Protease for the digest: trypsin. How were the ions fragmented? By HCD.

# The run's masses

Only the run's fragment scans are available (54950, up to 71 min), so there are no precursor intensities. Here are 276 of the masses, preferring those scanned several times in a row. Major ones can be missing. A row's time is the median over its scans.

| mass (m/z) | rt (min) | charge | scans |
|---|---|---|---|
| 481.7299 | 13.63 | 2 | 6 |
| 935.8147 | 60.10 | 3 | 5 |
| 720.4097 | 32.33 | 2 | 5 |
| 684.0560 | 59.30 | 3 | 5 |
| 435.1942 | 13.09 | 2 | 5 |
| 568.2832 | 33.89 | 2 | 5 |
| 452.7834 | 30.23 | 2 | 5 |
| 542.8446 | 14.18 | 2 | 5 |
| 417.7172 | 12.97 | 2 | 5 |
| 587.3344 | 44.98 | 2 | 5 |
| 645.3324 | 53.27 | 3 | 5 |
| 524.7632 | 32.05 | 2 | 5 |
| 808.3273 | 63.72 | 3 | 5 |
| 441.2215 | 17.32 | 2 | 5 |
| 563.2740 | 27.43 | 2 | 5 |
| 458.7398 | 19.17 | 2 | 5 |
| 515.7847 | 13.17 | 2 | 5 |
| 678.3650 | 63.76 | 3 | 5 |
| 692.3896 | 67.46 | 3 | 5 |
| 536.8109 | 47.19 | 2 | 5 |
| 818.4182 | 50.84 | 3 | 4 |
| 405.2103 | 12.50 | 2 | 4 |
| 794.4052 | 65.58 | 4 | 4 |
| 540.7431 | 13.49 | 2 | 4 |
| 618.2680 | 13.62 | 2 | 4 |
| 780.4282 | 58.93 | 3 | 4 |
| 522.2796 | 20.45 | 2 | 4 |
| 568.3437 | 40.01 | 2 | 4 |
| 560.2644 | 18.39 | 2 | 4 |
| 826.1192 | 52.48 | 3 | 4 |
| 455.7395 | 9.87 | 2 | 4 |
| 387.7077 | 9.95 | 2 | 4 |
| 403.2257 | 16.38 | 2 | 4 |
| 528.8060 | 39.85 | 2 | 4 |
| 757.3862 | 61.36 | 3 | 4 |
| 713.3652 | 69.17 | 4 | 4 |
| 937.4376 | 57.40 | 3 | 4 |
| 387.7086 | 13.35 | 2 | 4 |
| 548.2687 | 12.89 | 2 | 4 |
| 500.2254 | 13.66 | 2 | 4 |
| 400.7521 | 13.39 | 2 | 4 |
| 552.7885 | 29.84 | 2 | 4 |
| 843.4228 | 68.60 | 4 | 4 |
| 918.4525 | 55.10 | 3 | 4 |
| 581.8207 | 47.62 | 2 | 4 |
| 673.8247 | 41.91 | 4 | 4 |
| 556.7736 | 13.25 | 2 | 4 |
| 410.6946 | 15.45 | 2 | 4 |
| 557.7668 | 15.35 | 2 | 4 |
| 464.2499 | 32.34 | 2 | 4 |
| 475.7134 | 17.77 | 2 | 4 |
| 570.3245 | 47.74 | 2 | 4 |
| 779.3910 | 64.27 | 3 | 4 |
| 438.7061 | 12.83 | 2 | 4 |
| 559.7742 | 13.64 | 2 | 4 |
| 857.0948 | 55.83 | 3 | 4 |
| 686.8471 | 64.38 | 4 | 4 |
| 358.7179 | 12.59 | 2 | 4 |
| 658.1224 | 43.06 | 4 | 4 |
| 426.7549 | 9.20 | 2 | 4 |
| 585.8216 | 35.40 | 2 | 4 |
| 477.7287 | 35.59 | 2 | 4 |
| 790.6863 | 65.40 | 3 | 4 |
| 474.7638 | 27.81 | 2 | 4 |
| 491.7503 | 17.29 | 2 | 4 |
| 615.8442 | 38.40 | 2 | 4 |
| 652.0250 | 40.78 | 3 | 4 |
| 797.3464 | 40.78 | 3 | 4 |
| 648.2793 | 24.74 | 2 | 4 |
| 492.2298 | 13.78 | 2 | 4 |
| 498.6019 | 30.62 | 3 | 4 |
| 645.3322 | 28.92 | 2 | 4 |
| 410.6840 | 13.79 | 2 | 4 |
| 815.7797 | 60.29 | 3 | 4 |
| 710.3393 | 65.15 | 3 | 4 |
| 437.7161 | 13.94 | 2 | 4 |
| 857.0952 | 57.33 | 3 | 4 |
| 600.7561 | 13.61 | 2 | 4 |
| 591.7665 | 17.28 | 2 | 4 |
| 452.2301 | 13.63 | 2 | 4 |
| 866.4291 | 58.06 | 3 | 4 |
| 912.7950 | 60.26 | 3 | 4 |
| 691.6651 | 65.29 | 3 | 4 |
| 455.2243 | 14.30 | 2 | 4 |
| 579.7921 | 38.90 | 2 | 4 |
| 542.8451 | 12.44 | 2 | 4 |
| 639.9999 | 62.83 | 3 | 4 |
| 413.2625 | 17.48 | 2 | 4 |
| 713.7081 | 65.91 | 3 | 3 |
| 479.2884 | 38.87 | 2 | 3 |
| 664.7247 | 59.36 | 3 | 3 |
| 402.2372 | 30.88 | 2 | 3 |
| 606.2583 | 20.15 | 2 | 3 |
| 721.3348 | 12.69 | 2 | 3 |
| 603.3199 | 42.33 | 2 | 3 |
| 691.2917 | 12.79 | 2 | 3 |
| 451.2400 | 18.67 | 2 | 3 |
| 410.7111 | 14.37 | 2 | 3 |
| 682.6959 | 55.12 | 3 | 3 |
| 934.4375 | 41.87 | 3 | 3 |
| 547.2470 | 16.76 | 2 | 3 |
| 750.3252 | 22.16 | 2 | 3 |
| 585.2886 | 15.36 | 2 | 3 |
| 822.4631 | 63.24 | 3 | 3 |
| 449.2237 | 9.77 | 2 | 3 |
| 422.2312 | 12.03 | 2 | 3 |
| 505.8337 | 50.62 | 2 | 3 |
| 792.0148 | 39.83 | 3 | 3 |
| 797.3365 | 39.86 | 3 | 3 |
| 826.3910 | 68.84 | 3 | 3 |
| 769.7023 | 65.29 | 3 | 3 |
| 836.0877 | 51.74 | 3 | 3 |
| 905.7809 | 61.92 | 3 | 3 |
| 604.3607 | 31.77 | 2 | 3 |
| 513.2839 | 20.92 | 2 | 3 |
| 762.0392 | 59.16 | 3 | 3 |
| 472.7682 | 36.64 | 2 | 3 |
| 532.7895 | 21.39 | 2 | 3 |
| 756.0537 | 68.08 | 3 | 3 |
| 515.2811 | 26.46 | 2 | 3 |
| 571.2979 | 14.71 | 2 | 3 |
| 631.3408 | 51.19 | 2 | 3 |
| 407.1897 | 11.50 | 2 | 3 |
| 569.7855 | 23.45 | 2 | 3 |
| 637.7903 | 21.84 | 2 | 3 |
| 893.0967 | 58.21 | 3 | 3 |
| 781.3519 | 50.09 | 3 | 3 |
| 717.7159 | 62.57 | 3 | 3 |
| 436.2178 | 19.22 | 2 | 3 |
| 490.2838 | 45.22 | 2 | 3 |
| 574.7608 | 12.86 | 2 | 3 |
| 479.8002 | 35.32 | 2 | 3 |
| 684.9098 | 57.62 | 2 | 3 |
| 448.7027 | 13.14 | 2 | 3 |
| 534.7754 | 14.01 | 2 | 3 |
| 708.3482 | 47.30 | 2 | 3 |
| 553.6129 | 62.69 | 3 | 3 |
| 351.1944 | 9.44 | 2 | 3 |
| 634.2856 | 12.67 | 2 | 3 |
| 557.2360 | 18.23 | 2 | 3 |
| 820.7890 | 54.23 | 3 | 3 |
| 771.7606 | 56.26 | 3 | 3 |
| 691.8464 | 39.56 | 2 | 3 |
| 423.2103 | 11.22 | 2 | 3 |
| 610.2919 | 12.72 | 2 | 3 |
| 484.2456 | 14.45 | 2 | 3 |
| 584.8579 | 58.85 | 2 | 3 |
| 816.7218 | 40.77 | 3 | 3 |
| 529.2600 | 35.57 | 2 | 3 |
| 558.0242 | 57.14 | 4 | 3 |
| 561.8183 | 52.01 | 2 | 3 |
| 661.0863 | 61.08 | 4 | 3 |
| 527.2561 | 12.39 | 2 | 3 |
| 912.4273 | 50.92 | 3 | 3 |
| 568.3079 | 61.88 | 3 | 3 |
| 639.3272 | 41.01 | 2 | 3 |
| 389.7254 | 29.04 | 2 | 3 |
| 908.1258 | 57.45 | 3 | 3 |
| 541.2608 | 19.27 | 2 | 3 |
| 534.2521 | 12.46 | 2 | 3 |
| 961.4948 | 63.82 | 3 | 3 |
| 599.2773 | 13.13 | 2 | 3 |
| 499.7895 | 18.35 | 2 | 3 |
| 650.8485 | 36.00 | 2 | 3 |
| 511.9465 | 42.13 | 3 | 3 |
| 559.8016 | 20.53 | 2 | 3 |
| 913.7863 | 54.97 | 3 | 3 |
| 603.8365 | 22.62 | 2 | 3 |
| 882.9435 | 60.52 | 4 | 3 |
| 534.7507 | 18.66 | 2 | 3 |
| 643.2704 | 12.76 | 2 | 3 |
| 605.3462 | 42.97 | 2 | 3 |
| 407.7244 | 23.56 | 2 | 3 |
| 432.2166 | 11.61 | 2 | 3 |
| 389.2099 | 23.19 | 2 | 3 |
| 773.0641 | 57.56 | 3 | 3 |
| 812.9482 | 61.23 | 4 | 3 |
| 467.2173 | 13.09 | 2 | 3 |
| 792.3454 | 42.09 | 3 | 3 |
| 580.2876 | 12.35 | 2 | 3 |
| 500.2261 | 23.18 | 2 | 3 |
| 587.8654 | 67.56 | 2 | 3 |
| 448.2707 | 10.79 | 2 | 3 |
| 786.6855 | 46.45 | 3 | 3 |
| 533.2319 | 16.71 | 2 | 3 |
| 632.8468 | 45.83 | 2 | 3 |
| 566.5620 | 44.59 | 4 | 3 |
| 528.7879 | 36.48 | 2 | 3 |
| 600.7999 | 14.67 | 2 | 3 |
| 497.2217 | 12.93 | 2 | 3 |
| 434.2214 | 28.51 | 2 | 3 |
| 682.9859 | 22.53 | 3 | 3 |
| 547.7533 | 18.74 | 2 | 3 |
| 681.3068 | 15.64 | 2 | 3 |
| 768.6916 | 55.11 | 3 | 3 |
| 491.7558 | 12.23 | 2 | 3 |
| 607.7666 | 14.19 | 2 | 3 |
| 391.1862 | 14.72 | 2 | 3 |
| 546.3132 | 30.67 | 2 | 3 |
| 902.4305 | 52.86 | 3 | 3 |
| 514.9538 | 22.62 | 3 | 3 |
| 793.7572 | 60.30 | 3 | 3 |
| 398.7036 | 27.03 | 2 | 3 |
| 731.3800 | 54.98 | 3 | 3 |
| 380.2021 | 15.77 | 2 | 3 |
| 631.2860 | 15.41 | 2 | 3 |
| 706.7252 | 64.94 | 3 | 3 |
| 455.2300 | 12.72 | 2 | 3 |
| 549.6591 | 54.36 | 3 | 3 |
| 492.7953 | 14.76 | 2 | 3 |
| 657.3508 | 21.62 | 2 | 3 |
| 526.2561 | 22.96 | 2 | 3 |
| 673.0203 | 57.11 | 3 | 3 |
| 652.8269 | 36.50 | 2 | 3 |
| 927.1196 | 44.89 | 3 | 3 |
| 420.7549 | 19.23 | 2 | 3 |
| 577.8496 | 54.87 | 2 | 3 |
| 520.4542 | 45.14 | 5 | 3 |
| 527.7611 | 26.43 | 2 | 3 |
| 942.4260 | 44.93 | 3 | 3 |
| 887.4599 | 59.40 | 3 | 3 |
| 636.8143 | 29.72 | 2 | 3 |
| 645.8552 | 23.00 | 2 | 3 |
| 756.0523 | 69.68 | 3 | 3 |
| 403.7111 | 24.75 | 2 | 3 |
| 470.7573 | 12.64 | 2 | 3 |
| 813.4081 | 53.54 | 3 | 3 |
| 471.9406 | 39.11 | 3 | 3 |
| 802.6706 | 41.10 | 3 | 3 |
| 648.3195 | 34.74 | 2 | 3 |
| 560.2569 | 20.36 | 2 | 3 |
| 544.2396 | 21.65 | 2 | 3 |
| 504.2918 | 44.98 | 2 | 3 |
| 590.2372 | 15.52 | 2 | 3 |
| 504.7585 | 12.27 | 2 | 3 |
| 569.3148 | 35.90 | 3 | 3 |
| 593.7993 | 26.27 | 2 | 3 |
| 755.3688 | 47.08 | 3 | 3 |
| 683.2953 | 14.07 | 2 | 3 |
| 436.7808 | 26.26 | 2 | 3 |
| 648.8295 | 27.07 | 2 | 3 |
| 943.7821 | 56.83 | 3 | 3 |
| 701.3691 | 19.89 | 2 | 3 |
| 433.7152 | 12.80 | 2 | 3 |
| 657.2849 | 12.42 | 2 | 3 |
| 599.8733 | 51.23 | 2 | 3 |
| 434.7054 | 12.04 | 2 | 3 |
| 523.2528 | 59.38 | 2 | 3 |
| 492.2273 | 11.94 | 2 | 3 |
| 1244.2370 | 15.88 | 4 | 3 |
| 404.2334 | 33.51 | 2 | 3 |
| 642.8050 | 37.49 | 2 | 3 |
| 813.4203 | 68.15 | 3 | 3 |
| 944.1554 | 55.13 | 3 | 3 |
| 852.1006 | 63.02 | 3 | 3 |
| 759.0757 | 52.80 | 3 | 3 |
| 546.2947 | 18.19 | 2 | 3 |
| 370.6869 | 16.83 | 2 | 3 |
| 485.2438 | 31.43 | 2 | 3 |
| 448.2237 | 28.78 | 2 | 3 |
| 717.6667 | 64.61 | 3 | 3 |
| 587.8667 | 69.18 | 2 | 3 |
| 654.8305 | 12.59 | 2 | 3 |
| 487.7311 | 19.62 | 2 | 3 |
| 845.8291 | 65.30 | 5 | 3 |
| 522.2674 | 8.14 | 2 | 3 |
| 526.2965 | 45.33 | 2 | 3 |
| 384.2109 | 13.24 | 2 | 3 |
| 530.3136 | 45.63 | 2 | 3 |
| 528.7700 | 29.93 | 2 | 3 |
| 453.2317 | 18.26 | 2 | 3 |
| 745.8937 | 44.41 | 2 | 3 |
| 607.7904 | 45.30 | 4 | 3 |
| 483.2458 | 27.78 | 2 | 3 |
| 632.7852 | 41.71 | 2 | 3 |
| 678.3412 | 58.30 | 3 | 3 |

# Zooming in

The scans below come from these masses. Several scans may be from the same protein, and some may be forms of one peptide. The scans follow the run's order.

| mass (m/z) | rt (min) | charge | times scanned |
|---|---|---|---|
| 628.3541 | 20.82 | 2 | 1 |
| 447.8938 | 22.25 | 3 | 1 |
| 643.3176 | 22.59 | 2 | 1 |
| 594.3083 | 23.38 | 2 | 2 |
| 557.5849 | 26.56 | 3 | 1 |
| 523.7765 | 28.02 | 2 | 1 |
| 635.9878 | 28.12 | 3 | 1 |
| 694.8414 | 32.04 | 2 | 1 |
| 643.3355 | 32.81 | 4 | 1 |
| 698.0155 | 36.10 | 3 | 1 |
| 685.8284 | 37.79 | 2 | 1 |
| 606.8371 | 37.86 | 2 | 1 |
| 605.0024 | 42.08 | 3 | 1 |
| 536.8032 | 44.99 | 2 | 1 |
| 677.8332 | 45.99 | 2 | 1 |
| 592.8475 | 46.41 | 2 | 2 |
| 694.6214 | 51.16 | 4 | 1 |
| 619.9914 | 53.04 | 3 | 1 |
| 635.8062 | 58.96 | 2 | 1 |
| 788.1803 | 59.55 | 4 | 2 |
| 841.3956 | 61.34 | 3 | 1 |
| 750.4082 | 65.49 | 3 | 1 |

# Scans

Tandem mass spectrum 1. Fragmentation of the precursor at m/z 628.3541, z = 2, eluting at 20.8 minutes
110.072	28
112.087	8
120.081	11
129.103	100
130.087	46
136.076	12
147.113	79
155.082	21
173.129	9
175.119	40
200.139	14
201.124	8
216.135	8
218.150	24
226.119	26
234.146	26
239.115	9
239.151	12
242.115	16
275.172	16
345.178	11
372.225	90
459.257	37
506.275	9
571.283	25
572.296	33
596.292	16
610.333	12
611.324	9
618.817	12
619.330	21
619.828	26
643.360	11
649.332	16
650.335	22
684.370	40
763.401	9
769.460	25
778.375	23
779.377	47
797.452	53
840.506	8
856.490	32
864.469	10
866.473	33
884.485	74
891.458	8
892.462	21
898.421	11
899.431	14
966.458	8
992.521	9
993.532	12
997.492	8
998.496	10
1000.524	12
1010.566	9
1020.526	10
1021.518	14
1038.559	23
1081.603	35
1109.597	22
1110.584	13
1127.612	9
Proposed peptide: VRGEEIISPGAK
Probability: 0.99
Peak identities: y1 = 147.113 | y2 = 218.150 | y3 = 275.172 | y4 = 372.225 | y5 = 459.257 | y10 = 1000.524 | b5 = 571.283 | b6 = 684.370 | b7 = 797.452 | b8 = 884.485 | b10 = 1038.559 | b11 = 1109.597 | y1-H2O = 129.103 | y1-NH3 = 130.087 | y2-H2O = 200.139 | y2-NH3 = 201.124 | b2-NH3 = 239.151 | b8-H2O = 866.473 | a7 = 769.460 | a8 = 856.490 | a10 = 1010.566 | a11 = 1081.603 | int PG = 155.082 | int PGA = 226.119 | int SPG = 242.115 | immonium R-NH3 = 112.087

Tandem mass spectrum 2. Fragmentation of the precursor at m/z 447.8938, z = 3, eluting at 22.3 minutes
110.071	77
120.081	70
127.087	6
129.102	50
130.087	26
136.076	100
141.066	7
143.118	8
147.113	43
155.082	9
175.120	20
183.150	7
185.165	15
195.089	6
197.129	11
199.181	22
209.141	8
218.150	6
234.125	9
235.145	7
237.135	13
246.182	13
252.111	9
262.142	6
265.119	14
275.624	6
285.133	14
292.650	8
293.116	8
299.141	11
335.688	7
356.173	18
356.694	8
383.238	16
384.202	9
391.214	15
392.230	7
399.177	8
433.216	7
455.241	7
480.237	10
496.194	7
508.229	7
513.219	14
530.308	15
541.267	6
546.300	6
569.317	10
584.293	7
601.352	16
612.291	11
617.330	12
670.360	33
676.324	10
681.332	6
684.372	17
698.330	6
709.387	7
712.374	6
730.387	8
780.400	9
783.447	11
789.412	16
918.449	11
Proposed peptide: NFHGGVEAFHVK
Probability: 0.99
Peak identities: y1 = 147.113 | y2 = 246.182 | y3 = 383.238 | y4 = 530.308 | y5 = 601.352 | y6 = 730.387 | b3 = 399.177 | b5 = 513.219 | b6 = 612.291 | y1-H2O = 129.102 | y1-NH3 = 130.087 | y6-H2O = 712.374 | y6-H2O^2+ = 356.694 | b5-NH3 = 496.194 | a2 = 234.125 | a6 = 584.293 | int HGG = 252.111 | int AFH = 356.173 | int FHV = 384.202 | int AFHV = 455.241 | immonium H = 110.071 | immonium F = 120.081

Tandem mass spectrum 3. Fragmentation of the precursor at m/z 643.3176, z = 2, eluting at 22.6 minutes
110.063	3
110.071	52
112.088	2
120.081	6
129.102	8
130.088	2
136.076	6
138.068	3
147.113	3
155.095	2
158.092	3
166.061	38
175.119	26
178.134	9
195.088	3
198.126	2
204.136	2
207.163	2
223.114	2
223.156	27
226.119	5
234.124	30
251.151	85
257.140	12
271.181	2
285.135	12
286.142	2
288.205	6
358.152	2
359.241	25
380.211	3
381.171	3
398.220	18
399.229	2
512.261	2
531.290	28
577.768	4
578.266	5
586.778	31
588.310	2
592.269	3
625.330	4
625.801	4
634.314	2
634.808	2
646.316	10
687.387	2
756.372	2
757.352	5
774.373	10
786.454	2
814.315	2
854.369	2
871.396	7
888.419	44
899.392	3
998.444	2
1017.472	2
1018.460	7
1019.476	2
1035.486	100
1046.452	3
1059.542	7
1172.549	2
Proposed peptide: LHFNQDGDAIR
Probability: 0.99
Peak identities: y1 = 175.119 | y2 = 288.205 | y3 = 359.241 | y5 = 531.290 | y6 = 646.316 | y7 = 774.373 | y8 = 888.419 | y9 = 1035.486 | y10 = 1172.549 | y10^2+ = 586.778 | b2 = 251.151 | b3 = 398.220 | b4 = 512.261 | b9 = 998.444 | y1-NH3 = 158.092 | y2-NH3 = 271.181 | y5-H2O^2+ = 257.140 | y7-H2O = 756.372 | y7-NH3 = 757.352 | y8-NH3 = 871.396 | y9-H2O = 1017.472 | y9-NH3 = 1018.460 | y10-H2O^2+ = 577.768 | y10-NH3^2+ = 578.266 | b3-H2O = 380.211 | a2 = 223.156 | prec-H2O^2+ = 634.314 | prec-NH3^2+ = 634.808 | int HF = 285.135 | immonium H = 110.071 | immonium R-NH3 = 112.088 | immonium F = 120.081

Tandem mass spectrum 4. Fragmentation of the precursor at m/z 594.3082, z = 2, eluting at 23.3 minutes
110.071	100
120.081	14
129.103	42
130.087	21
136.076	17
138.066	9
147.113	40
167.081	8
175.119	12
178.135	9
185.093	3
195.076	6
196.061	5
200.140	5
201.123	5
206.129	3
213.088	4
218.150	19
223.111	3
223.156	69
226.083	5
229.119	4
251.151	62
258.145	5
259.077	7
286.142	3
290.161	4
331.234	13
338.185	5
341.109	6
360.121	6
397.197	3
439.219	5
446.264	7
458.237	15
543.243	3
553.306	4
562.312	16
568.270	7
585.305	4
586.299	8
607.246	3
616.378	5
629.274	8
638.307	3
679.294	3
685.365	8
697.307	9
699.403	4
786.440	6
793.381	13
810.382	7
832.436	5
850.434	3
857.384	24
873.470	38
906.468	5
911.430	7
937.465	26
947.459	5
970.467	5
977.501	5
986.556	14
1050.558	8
Proposed peptide: HLSSM[Oxidation]GLDLAK
Probability: 0.99
Peak identities: y1 = 147.113 | y2 = 218.150 | y3 = 331.234 | y4 = 446.264 | y8 = 850.434 | y9 = 937.465 | y10 = 1050.558 | b2 = 251.151 | b3 = 338.185 | b6 = 629.274 | b8 = 857.384 | b9 = 970.467 | y1-H2O = 129.103 | y1-NH3 = 130.087 | y2-H2O = 200.140 | y2-NH3 = 201.123 | y7-CH4SO = 699.403 | y8-CH4SO = 786.440 | y9-CH4SO = 873.470 | y10-CH4SO = 986.556 | b8-CH4SO = 793.381 | b9-CH4SO = 906.468 | b10-CH4SO = 977.501 | a2 = 223.156 | prec-CH4SO^2+ = 562.312 | prec-H2O^2+ = 585.305 | int LD = 229.119 | int GLD = 286.142 | immonium H = 110.071

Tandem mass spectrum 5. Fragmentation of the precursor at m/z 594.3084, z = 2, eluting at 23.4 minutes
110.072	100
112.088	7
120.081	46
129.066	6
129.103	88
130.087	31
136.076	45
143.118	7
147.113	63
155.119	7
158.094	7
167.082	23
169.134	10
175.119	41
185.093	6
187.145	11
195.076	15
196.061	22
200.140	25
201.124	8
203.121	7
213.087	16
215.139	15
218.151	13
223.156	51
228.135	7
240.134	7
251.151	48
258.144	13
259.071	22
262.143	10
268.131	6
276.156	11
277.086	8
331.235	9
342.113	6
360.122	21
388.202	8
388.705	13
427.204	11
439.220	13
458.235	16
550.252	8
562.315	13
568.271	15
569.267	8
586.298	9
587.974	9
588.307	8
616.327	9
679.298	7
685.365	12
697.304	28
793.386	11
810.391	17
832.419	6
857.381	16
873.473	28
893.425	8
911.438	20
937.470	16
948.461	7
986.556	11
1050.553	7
The same precursor as scan 4 and at about the same time. Recurring here: scan 4's b2, b8, y1, y2, y3, y9 and y10.
Proposed peptide: HLSSM[Oxidation]GLDLAK
Probability: 0.99
Peak identities: y1 = 147.113 | y2 = 218.151 | y3 = 331.235 | y9 = 937.470 | y10 = 1050.553 | b2 = 251.151 | b8 = 857.381 | y1-H2O = 129.103 | y1-NH3 = 130.087 | y2-H2O = 200.140 | y2-NH3 = 201.124 | y8-H2O = 832.419 | y9-CH4SO = 873.473 | y10-CH4SO = 986.556 | b8-CH4SO = 793.386 | a2 = 223.156 | prec-CH4SO^2+ = 562.315 | immonium H = 110.072

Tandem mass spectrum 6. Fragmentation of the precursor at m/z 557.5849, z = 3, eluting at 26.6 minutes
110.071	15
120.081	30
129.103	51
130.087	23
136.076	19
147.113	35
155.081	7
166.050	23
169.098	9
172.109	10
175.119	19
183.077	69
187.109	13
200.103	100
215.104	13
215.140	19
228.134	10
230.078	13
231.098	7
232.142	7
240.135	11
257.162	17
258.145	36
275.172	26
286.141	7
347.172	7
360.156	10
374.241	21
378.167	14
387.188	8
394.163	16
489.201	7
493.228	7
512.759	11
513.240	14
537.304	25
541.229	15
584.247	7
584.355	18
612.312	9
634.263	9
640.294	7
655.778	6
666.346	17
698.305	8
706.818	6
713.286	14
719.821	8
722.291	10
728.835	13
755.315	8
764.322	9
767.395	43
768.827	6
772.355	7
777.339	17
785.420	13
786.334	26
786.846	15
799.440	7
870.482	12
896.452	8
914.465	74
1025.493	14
Proposed peptide: VDAIKETLENDEEK, carrying a calcium ion in place of two protons (+37.947 Da) at an undetermined site
Probability: 0.40
Peak identities: y1 = 147.113 | y5 = 634.263 | y12^2+ = 728.835 | y13^2+ = 786.334 | b2 = 215.104 | b3 = 286.141 | b12^2+ = 698.305 | y1-H2O = 129.103 | y1-NH3 = 130.087 | y3-H2O = 387.188 | y12-H2O^2+ = 719.821 | b7-H2O = 777.339 | a2 = 187.109 | a3 = 258.145

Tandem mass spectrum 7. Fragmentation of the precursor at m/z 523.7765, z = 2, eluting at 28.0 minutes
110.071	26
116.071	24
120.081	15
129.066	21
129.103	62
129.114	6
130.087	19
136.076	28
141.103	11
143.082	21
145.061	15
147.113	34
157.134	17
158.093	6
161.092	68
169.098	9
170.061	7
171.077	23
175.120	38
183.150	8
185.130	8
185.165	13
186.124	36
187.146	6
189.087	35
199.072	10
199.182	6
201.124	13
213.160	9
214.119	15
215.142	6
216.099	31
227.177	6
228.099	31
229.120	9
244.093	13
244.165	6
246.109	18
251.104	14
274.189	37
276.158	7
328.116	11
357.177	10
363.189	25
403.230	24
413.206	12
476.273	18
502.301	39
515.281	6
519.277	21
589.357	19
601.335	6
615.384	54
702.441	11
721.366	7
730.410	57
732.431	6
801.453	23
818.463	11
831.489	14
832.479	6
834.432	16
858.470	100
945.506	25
Proposed peptide: TSGADLVEVR
Probability: 0.99
Peak identities: y1 = 175.120 | y2 = 274.189 | y3 = 403.230 | y4 = 502.301 | y5 = 615.384 | y6 = 730.410 | y7 = 801.453 | y8 = 858.470 | y9 = 945.506 | b2 = 189.087 | b3 = 246.109 | y1-NH3 = 158.093 | b2-H2O = 171.077 | b3-H2O = 228.099 | a2 = 161.092 | int GA = 129.066 | int SG = 145.061 | int LV-CO = 185.165 | int DL-CO = 201.124 | int LV = 213.160 | int SGA = 216.099 | int DL = 229.120 | int GAD = 244.093 | int GADL = 357.177 | immonium R = 129.114

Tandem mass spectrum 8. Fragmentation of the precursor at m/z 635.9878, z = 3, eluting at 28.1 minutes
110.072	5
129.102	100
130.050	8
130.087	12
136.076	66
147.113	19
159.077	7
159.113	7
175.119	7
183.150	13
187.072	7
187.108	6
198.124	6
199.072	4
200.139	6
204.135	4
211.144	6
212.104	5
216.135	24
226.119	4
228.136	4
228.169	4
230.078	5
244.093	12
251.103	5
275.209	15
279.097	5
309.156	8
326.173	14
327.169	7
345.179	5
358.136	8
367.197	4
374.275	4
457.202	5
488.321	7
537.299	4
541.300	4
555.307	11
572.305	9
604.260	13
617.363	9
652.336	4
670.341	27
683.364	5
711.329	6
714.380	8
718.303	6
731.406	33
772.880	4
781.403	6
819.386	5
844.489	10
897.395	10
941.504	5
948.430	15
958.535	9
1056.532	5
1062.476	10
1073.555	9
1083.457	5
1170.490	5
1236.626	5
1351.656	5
Proposed peptide: [Acetyl]-SSKPLDYDNLNENVKK
Probability: 0.99
Peak identities: y1 = 147.113 | y2 = 275.209 | y3 = 374.275 | y4 = 488.321 | y5 = 617.363 | y6 = 731.406 | y7 = 844.489 | y8 = 958.535 | y9 = 1073.555 | y10 = 1236.626 | y11 = 1351.656 | y13^2+ = 781.403 | b1 = 130.050 | b3 = 345.179 | b6 = 670.341 | b8 = 948.430 | b9 = 1062.476 | y1-H2O = 129.102 | y1-NH3 = 130.087 | y6-NH3 = 714.380 | y8-NH3 = 941.504 | y9-NH3 = 1056.532 | y13-NH3^2+ = 772.880 | b2-H2O = 199.072 | b3-H2O = 327.169 | b5-H2O = 537.299 | b6-H2O = 652.336 | int PL-CO = 183.150 | int SK-H2O = 198.124 | int NL-CO = 200.139 | int PL = 211.144 | int SK = 216.135 | int NL = 228.136 | int VK = 228.169 | int DN = 230.078 | int NE = 244.093 | int DY-CO = 251.103 | int DY = 279.097 | int PLD = 326.173 | int NEN = 358.136 | int DNLN = 457.202 | int PLDYD = 604.260 | int PLDYDN = 718.303 | immonium Y = 136.076

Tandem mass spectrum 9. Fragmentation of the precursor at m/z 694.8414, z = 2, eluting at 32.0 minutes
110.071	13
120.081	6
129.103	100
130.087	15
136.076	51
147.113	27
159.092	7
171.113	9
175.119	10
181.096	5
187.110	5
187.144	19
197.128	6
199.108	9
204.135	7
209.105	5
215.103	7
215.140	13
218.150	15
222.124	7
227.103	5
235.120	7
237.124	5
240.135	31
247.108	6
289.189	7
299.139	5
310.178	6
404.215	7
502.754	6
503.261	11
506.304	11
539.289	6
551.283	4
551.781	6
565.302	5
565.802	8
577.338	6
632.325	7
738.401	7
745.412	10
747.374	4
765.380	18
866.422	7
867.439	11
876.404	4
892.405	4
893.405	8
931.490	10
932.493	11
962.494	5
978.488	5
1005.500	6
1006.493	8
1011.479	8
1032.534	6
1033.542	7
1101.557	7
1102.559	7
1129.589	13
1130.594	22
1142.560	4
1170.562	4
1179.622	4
Proposed peptide: LTYYT[Dehydrated]PEYQTK
Probability: 0.65
Peak identities: y1 = 147.113 | y4 = 539.289 | y6 = 765.380 | y8 = 1011.479 | b2 = 215.140 | y1-H2O = 129.103 | y1-NH3 = 130.087 | y6-H2O = 747.374 | b2-H2O = 197.128 | a2 = 187.144 | immonium Y = 136.076

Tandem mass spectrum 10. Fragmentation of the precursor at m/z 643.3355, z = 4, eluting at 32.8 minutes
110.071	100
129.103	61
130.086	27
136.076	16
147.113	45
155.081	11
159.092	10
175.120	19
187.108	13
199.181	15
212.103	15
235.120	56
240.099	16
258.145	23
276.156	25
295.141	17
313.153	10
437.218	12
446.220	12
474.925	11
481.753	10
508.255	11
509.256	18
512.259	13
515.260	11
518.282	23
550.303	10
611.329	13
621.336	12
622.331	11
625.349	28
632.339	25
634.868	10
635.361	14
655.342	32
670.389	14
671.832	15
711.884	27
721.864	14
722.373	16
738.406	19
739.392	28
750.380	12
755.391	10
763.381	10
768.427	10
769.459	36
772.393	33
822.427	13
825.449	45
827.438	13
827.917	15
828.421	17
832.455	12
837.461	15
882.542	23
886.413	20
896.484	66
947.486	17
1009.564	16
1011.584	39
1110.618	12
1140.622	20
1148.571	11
Proposed peptide: HPGQLKDDVASPGGTTIAGIHELEK
Probability: 0.99
Peak identities: y1 = 147.113 | y2 = 276.156 | y4 = 518.282 | y5 = 655.342 | y6 = 768.427 | y7 = 825.449 | y8 = 896.484 | y9 = 1009.564 | y10 = 1110.618 | y14^2+ = 711.884 | y14^3+ = 474.925 | b2 = 235.120 | b8^2+ = 446.220 | b11 = 1148.571 | y1-H2O = 129.103 | y1-NH3 = 130.086 | y2-H2O = 258.145 | b8-H2O^2+ = 437.218 | int PG = 155.081 | int PGG = 212.103 | int ASPG = 313.153 | immonium H = 110.071

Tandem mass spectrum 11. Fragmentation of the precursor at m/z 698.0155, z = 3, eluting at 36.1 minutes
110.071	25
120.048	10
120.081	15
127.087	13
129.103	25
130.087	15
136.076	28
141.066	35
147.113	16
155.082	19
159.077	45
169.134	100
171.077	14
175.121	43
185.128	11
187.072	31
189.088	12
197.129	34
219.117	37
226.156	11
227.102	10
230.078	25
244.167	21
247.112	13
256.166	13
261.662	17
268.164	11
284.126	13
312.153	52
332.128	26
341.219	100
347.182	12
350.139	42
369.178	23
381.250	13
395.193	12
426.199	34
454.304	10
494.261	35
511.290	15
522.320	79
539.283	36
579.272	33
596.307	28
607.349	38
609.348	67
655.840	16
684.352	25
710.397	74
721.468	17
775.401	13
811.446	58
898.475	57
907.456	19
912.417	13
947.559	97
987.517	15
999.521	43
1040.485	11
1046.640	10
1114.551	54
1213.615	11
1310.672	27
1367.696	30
Proposed peptide: GEPVDNLGPVDTSTTSPIHR
Probability: 0.99
Peak identities: y1 = 175.121 | y4 = 522.320 | y4^2+ = 261.662 | y5 = 609.348 | y6 = 710.397 | y7 = 811.446 | y8 = 898.475 | y9 = 999.521 | y10 = 1114.551 | y11 = 1213.615 | y12 = 1310.672 | y12^2+ = 655.840 | y13 = 1367.696 | y13^2+ = 684.352 | b2 = 187.072 | b3 = 284.126 | a2 = 159.077 | int LGP = 268.164 | int GPVD = 369.178 | int PVDN = 426.199 | int PVDNL = 539.283 | int PVDNLG = 596.307 | immonium H = 110.071

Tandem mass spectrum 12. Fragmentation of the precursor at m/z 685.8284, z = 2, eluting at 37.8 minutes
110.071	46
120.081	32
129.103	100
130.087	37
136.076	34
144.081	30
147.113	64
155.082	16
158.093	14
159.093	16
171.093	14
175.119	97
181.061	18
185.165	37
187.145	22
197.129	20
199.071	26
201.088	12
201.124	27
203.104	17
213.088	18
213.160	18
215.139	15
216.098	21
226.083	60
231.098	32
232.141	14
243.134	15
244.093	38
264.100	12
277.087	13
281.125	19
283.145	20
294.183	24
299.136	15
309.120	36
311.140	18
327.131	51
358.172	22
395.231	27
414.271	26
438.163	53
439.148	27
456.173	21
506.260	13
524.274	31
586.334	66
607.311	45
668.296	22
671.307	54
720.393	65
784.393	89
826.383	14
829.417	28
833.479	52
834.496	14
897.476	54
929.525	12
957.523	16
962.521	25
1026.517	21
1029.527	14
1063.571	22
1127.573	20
Proposed peptide: ENTEIIM[Oxidation]ETFK
Probability: 0.99
Peak identities: y1 = 147.113 | y2 = 294.183 | y3 = 395.231 | y4 = 524.274 | y5 = 671.307 | y6 = 784.393 | y7 = 897.476 | y8 = 1026.517 | y9 = 1127.573 | b2 = 244.093 | y1-H2O = 129.103 | y1-NH3 = 130.087 | y4-H2O = 506.260 | y5-CH4SO = 607.311 | y6-CH4SO = 720.393 | y7-CH4SO = 833.479 | y8-CH4SO = 962.521 | y9-CH4SO = 1063.571 | b2-H2O = 226.083 | b3-H2O = 327.131 | b4-H2O = 456.173 | a2 = 216.098 | immonium F = 120.081

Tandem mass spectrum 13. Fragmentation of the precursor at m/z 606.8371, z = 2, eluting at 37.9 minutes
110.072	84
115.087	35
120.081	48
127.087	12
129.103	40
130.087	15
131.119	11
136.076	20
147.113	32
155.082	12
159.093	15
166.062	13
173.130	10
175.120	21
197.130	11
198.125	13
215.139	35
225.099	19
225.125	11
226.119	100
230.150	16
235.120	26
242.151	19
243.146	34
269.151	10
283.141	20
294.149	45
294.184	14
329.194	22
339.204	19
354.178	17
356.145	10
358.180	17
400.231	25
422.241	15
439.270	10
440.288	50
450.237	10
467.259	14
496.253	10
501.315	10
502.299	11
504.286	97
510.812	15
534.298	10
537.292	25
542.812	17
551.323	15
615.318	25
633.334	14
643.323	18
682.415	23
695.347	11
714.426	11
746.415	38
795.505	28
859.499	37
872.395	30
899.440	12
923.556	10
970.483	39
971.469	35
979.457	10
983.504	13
Proposed peptide: AGPQLLEPIM[Oxidation]K
Probability: 0.99
Peak identities: y1 = 147.113 | y2 = 294.149 | y4 = 504.286 | y5 = 633.334 | y6 = 746.415 | y7 = 859.499 | y9^2+ = 542.812 | b3 = 226.119 | b4 = 354.178 | b5 = 467.259 | y1-H2O = 129.103 | y1-NH3 = 130.087 | y2-CH4SO = 230.150 | y4-CH4SO = 440.288 | y5-H2O = 615.318 | y6-CH4SO = 682.415 | y7-CH4SO = 795.505 | y8-CH4SO = 923.556 | y9-CH4SO^2+ = 510.812 | y9-NH3^2+ = 534.298 | b5-NH3 = 450.237 | a3 = 198.125 | a5 = 439.270 | int GPQ = 283.141 | int PQL = 339.204 | int PIM[Oxidation] = 358.180

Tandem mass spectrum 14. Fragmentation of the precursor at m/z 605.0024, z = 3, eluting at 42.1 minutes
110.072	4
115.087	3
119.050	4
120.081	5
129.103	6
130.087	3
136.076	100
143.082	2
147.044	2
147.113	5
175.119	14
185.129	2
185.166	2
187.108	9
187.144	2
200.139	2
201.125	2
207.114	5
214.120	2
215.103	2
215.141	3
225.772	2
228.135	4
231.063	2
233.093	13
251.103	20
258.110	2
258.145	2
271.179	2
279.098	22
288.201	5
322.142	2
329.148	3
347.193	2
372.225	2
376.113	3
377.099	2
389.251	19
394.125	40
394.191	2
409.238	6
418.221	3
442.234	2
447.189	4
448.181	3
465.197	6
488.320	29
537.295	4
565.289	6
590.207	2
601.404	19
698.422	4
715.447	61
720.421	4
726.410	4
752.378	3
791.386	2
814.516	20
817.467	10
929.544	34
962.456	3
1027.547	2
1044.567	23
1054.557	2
Proposed peptide: AAQEIALADLPPTHPIR
Probability: 0.90
Peak identities: y1 = 175.119 | y2 = 288.201 | y6 = 720.421 | y7 = 817.467 | y7^2+ = 409.238 | b2 = 143.082 | y2-NH3 = 271.179 | y13-H2O^2+ = 698.422 | a2 = 115.087 | immonium H = 110.072
Probable co-eluting peptide: YDDVNLVTIR (2+, m/z 604.32): b2 = 279.098 | y3 = 389.251 | b3 = 394.125 | y4 = 488.320 | y5 = 601.404 | y6 = 715.447 | y7 = 814.516 | y8 = 929.544 | y9 = 1044.567

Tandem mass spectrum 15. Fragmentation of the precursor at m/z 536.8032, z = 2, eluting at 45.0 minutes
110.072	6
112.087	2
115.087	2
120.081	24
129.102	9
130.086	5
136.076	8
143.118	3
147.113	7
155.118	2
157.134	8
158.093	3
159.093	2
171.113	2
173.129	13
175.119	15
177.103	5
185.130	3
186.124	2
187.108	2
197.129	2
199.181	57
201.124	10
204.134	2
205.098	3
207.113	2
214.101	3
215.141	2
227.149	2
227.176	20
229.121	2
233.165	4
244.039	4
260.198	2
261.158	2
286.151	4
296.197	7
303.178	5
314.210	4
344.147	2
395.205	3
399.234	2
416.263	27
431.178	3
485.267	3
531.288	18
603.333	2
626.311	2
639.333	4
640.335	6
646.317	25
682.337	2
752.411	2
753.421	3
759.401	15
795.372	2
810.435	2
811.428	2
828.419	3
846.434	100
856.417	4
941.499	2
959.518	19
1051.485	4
Proposed peptide: ILSIDDLGAR
Probability: 0.99
Peak identities: y1 = 175.119 | y3 = 303.178 | y4 = 416.263 | y5 = 531.288 | y6 = 646.317 | y7 = 759.401 | y8 = 846.434 | y9 = 959.518 | b2 = 227.176 | b3 = 314.210 | y1-NH3 = 158.093 | y3-NH3 = 286.151 | y4-NH3 = 399.234 | y8-H2O = 828.419 | y9-H2O = 941.499 | b3-H2O = 296.197 | b6-H2O = 639.333 | a2 = 199.181 | int LG-CO = 143.118 | int LG = 171.113 | int LS-CO = 173.129 | int LS = 201.124 | int ID = 229.121 | int IDD = 344.147 | int SIDD = 431.178 | immonium R-NH3 = 112.087

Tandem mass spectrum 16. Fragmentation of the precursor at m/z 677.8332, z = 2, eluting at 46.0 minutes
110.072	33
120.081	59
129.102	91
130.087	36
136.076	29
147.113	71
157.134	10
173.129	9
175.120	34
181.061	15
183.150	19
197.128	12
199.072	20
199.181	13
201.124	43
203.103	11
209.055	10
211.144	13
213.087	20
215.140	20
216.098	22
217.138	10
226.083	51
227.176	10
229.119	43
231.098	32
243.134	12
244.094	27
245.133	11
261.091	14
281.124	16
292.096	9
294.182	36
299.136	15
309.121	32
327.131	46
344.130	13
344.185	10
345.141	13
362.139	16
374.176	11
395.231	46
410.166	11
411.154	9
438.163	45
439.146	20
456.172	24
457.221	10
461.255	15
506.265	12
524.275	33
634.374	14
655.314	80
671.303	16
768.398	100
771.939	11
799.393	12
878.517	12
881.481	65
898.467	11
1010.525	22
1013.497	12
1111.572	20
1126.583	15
Against scan 12, this peptide measures about 15.99 Da lighter. The peaks in common include scan 12's b2, y1, y2, y3 and y4. Shifted by that mass: that scan's y5 to 655.314, y6 to 768.398, y7 to 881.481, y8 to 1010.525, y9 to 1111.572.
Proposed peptide: ENTEIIMETFK
Probability: 0.99
Peak identities: y1 = 147.113 | y2 = 294.182 | y3 = 395.231 | y4 = 524.275 | y5 = 655.314 | y6 = 768.398 | y7 = 881.481 | y8 = 1010.525 | y9 = 1111.572 | b2 = 244.094 | b3 = 345.141 | y1-H2O = 129.102 | y1-NH3 = 130.087 | y4-H2O = 506.265 | b2-H2O = 226.083 | b3-H2O = 327.131 | b4-H2O = 456.172 | a2 = 216.098 | int II-CO = 199.181 | int TE-CO = 203.103 | int TE-H2O = 213.087 | int EI-CO = 215.140 | int IM-CO = 217.138 | int II = 227.176 | int TE = 231.098 | int EI = 243.134 | int IM = 245.133 | int ME = 261.091 | int MET-H2O = 344.130 | int TEI = 344.185 | int MET = 362.139 | int IME = 374.176 | immonium F = 120.081

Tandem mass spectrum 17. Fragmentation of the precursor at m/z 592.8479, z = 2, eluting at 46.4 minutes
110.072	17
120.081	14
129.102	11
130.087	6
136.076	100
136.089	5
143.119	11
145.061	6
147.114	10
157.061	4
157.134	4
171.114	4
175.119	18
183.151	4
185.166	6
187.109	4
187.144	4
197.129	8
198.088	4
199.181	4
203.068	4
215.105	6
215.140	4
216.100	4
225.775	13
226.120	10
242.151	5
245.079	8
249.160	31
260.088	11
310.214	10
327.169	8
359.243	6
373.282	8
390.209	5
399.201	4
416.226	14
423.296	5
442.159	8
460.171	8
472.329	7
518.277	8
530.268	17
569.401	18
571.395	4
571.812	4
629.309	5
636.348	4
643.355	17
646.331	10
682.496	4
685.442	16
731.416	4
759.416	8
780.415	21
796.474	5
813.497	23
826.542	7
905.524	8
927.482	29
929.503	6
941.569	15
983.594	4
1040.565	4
Proposed peptide: GSVDGSIPVLIK
Probability: 0.90
Peak identities: y1 = 147.114 | y3 = 373.282 | y5 = 569.401 | y8 = 826.542 | y9 = 941.569 | b2 = 145.061 | y1-H2O = 129.102 | y1-NH3 = 130.087 | b3-H2O = 226.120
Probable co-eluting peptide: YLDENTIFHLNPSGR (3+, m/z 592.63): y1 = 175.119 | y4 = 416.226 | y5 = 530.268 | y6 = 643.355 | y7 = 780.415 | y8 = 927.482 | y9 = 1040.565

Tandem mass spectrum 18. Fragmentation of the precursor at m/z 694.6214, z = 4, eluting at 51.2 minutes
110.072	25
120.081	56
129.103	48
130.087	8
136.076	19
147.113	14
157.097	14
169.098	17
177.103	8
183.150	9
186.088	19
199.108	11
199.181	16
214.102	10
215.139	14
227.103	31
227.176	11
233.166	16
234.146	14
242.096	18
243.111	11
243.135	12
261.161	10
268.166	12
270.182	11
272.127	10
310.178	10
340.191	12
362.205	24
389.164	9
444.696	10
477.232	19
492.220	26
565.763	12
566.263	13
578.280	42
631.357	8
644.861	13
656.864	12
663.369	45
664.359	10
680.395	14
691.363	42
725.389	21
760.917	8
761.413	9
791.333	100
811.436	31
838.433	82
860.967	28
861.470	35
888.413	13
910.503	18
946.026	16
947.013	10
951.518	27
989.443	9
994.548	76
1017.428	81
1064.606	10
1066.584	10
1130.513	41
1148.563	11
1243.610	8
Proposed peptide: GVLENAGFPAVVTAHFVPVEGQQRPR
Probability: 0.90
Peak identities: y9 = 1066.584 | y11^2+ = 656.864 | y12^2+ = 725.389 | y13^2+ = 760.917 | y14^2+ = 811.436 | y15^2+ = 860.967 | y16^2+ = 910.503 | y17^2+ = 946.026 | y18^2+ = 994.548 | y18^3+ = 663.369 | b2 = 157.097 | b3 = 270.182 | y8-H2O = 951.518 | a2 = 129.103 | int NAG = 243.111 | int PAV = 268.166 | immonium H = 110.072 | immonium F = 120.081 | y13^2+ M+1 = 761.413 | y15^2+ M+1 = 861.470

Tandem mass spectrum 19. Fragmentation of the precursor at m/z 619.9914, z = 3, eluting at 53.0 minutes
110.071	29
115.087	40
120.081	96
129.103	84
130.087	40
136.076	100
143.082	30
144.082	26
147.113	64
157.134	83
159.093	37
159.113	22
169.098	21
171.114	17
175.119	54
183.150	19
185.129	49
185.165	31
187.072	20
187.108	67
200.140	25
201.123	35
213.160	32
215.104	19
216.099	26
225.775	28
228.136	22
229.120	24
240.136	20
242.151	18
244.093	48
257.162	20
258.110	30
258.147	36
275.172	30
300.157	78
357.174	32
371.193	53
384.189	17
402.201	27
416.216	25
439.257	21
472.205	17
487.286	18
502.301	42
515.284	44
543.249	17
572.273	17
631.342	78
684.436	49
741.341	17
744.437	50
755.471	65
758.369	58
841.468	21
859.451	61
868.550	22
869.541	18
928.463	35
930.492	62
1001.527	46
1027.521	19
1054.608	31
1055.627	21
Proposed peptide: VSTNIQDVAADIENIQK
Probability: 0.99
Peak identities: y1 = 147.113 | y2 = 275.172 | y4 = 502.301 | y5 = 631.342 | y7 = 859.451 | y8 = 930.492 | y9 = 1001.527 | b2 = 187.108 | b4 = 402.201 | b5 = 515.284 | b7 = 758.369 | y1-H2O = 129.103 | y1-NH3 = 130.087 | y2-H2O = 257.162 | y2-NH3 = 258.147 | b2-H2O = 169.098 | b4-H2O = 384.189 | b7-NH3 = 741.341 | a2 = 159.113 | a5 = 487.286 | int VAA = 242.151 | int AAD = 258.110 | int ADI = 300.157 | int AADI = 371.193 | int STNI = 416.216 | int DIEN = 472.205

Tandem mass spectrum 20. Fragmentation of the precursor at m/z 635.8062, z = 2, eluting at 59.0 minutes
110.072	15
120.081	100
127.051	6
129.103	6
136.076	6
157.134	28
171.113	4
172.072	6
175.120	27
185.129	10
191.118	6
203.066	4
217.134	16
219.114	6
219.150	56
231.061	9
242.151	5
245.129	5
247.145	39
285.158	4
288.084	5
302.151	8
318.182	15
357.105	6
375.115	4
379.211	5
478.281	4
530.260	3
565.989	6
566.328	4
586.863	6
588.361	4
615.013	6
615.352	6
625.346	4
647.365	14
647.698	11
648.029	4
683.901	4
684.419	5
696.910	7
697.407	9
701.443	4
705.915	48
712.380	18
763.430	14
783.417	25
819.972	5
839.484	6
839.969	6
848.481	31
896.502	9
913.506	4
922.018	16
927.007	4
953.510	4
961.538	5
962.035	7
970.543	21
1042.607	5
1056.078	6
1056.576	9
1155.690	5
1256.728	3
Proposed peptide: DDGSLASFVGFR
Probability: 0.99
Peak identities: y1 = 175.120 | y3 = 379.211 | y4 = 478.281 | y5 = 625.346 | y6 = 712.380 | y7 = 783.417 | y8 = 896.502 | b2 = 231.061 | b3 = 288.084 | b4 = 375.115 | b4-H2O = 357.105 | a2 = 203.066 | immonium F = 120.081

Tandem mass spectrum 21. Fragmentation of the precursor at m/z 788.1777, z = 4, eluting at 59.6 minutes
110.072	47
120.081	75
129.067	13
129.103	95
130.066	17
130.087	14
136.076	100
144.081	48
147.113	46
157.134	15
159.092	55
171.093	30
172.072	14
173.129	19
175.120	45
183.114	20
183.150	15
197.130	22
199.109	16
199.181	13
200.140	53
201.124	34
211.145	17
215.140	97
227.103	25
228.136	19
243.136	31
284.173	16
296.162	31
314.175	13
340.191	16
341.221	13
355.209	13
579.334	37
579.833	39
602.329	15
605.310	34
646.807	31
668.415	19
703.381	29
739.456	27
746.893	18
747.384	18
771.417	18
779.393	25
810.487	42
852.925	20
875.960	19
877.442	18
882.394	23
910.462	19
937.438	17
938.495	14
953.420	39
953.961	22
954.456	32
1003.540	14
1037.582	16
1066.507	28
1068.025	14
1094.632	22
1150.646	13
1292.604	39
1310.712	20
Proposed peptide: EIAAELQAKPDLIIGNYSEGNLAASLLAHK
Probability: 0.90
Peak identities: y1 = 147.113 | y2 = 284.173 | y3 = 355.209 | y6 = 668.415 | y7 = 739.456 | y8 = 810.487 | y11 = 1094.632 | y13 = 1310.712 | b2 = 243.136 | b3 = 314.175 | y1-H2O = 129.103 | y1-NH3 = 130.087 | b3-H2O = 296.162 | a2 = 215.140 | immonium H = 110.072 | immonium Y = 136.076

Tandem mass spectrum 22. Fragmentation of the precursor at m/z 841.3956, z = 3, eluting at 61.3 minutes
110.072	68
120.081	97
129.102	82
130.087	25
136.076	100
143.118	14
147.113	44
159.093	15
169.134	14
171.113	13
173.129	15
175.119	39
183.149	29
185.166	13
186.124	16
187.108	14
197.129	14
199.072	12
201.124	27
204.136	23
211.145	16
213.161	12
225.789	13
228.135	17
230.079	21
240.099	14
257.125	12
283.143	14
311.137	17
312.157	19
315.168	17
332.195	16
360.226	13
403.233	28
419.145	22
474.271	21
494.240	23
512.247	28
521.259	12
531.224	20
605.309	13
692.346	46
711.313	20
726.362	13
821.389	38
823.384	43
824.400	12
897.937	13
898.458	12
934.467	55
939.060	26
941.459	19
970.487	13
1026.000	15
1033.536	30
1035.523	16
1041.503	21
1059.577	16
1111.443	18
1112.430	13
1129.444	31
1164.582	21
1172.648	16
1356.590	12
Proposed peptide: QQAYGYSSEDVQMVIESMAAQGK as its M+2 isotope
Probability: 0.90
Peak identities: y1 = 147.113 | y2 = 204.136 | y3 = 332.195 | y4 = 403.233 | y5 = 474.271 | y6 = 605.309 | y7 = 692.346 | y8 = 821.389 | y9 = 934.467 | y10 = 1033.536 | y11 = 1164.582 | b2 = 257.125 | b6 = 711.313 | b10 = 1129.444 | b12 = 1356.590 | y1-H2O = 129.102 | y1-NH3 = 130.087 | y2-H2O = 186.124 | y2-NH3 = 187.108 | y3-NH3 = 315.168 | b2-NH3 = 240.099 | b3-NH3 = 311.137 | b5-NH3 = 531.224 | b10-H2O = 1111.443 | b10-NH3 = 1112.430 | int VI-CO = 185.166 | int VI = 213.161 | int VQ = 228.135 | int SSED = 419.145 | immonium Y = 136.076

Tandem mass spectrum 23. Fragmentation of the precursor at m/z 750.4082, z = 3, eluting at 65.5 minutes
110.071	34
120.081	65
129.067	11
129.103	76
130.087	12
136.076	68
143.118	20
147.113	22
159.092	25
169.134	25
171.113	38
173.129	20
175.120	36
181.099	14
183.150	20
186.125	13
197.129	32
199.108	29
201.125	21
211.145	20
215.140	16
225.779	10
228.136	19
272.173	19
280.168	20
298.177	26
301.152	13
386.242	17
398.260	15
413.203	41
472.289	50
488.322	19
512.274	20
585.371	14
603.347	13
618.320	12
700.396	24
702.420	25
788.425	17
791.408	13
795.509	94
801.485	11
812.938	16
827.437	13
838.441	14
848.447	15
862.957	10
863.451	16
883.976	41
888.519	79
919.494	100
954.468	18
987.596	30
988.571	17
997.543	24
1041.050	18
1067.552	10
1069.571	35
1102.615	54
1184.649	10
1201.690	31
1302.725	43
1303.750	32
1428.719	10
Proposed peptide: LTGMAFRVPTADVSVVDLTVR as its M+2 isotope
Probability: 0.99
Peak identities: y1 = 175.120 | y4 = 488.322 | y5 = 603.347 | y6 = 702.420 | y7 = 801.485 | y8 = 888.519 | y9 = 987.596 | y10 = 1102.615 | b2 = 215.140 | b2-H2O = 197.129 | int VPT-H2O = 280.168 | int VPT = 298.177 | immonium F = 120.081

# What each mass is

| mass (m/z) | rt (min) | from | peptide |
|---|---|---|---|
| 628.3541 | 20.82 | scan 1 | VRGEEIISPGAK |
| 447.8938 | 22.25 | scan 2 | NFHGGVEAFHVK |
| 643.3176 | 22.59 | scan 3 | LHFNQDGDAIR |
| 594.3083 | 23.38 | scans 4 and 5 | HLSSM[Oxidation]GLDLAK |
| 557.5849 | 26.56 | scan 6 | VDAIKETLENDEEK with a calcium ion in place of two protons (+37.947 Da) (unlocalised) (only a guess) |
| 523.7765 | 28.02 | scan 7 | TSGADLVEVR |
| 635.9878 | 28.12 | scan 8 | [Acetyl]-SSKPLDYDNLNENVKK |
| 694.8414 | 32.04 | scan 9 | LTYYT[Dehydrated]PEYQTK (uncertain) |
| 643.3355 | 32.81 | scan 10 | HPGQLKDDVASPGGTTIAGIHELEK |
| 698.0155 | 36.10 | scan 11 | GEPVDNLGPVDTSTTSPIHR |
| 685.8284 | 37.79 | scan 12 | ENTEIIM[Oxidation]ETFK |
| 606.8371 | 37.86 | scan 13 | AGPQLLEPIM[Oxidation]K |
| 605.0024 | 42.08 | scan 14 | AAQEIALADLPPTHPIR |
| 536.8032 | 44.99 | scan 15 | ILSIDDLGAR |
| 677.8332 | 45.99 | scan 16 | ENTEIIMETFK |
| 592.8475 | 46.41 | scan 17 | GSVDGSIPVLIK |
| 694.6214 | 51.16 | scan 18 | GVLENAGFPAVVTAHFVPVEGQQRPR |
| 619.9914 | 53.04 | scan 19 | VSTNIQDVAADIENIQK |
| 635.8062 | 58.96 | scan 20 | DDGSLASFVGFR |
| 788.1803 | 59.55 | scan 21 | EIAAELQAKPDLIIGNYSEGNLAASLLAHK |
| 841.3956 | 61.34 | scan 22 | QQAYGYSSEDVQMVIESMAAQGK as its M+2 isotope |
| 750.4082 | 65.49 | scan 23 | LTGMAFRVPTADVSVVDLTVR as its M+2 isotope |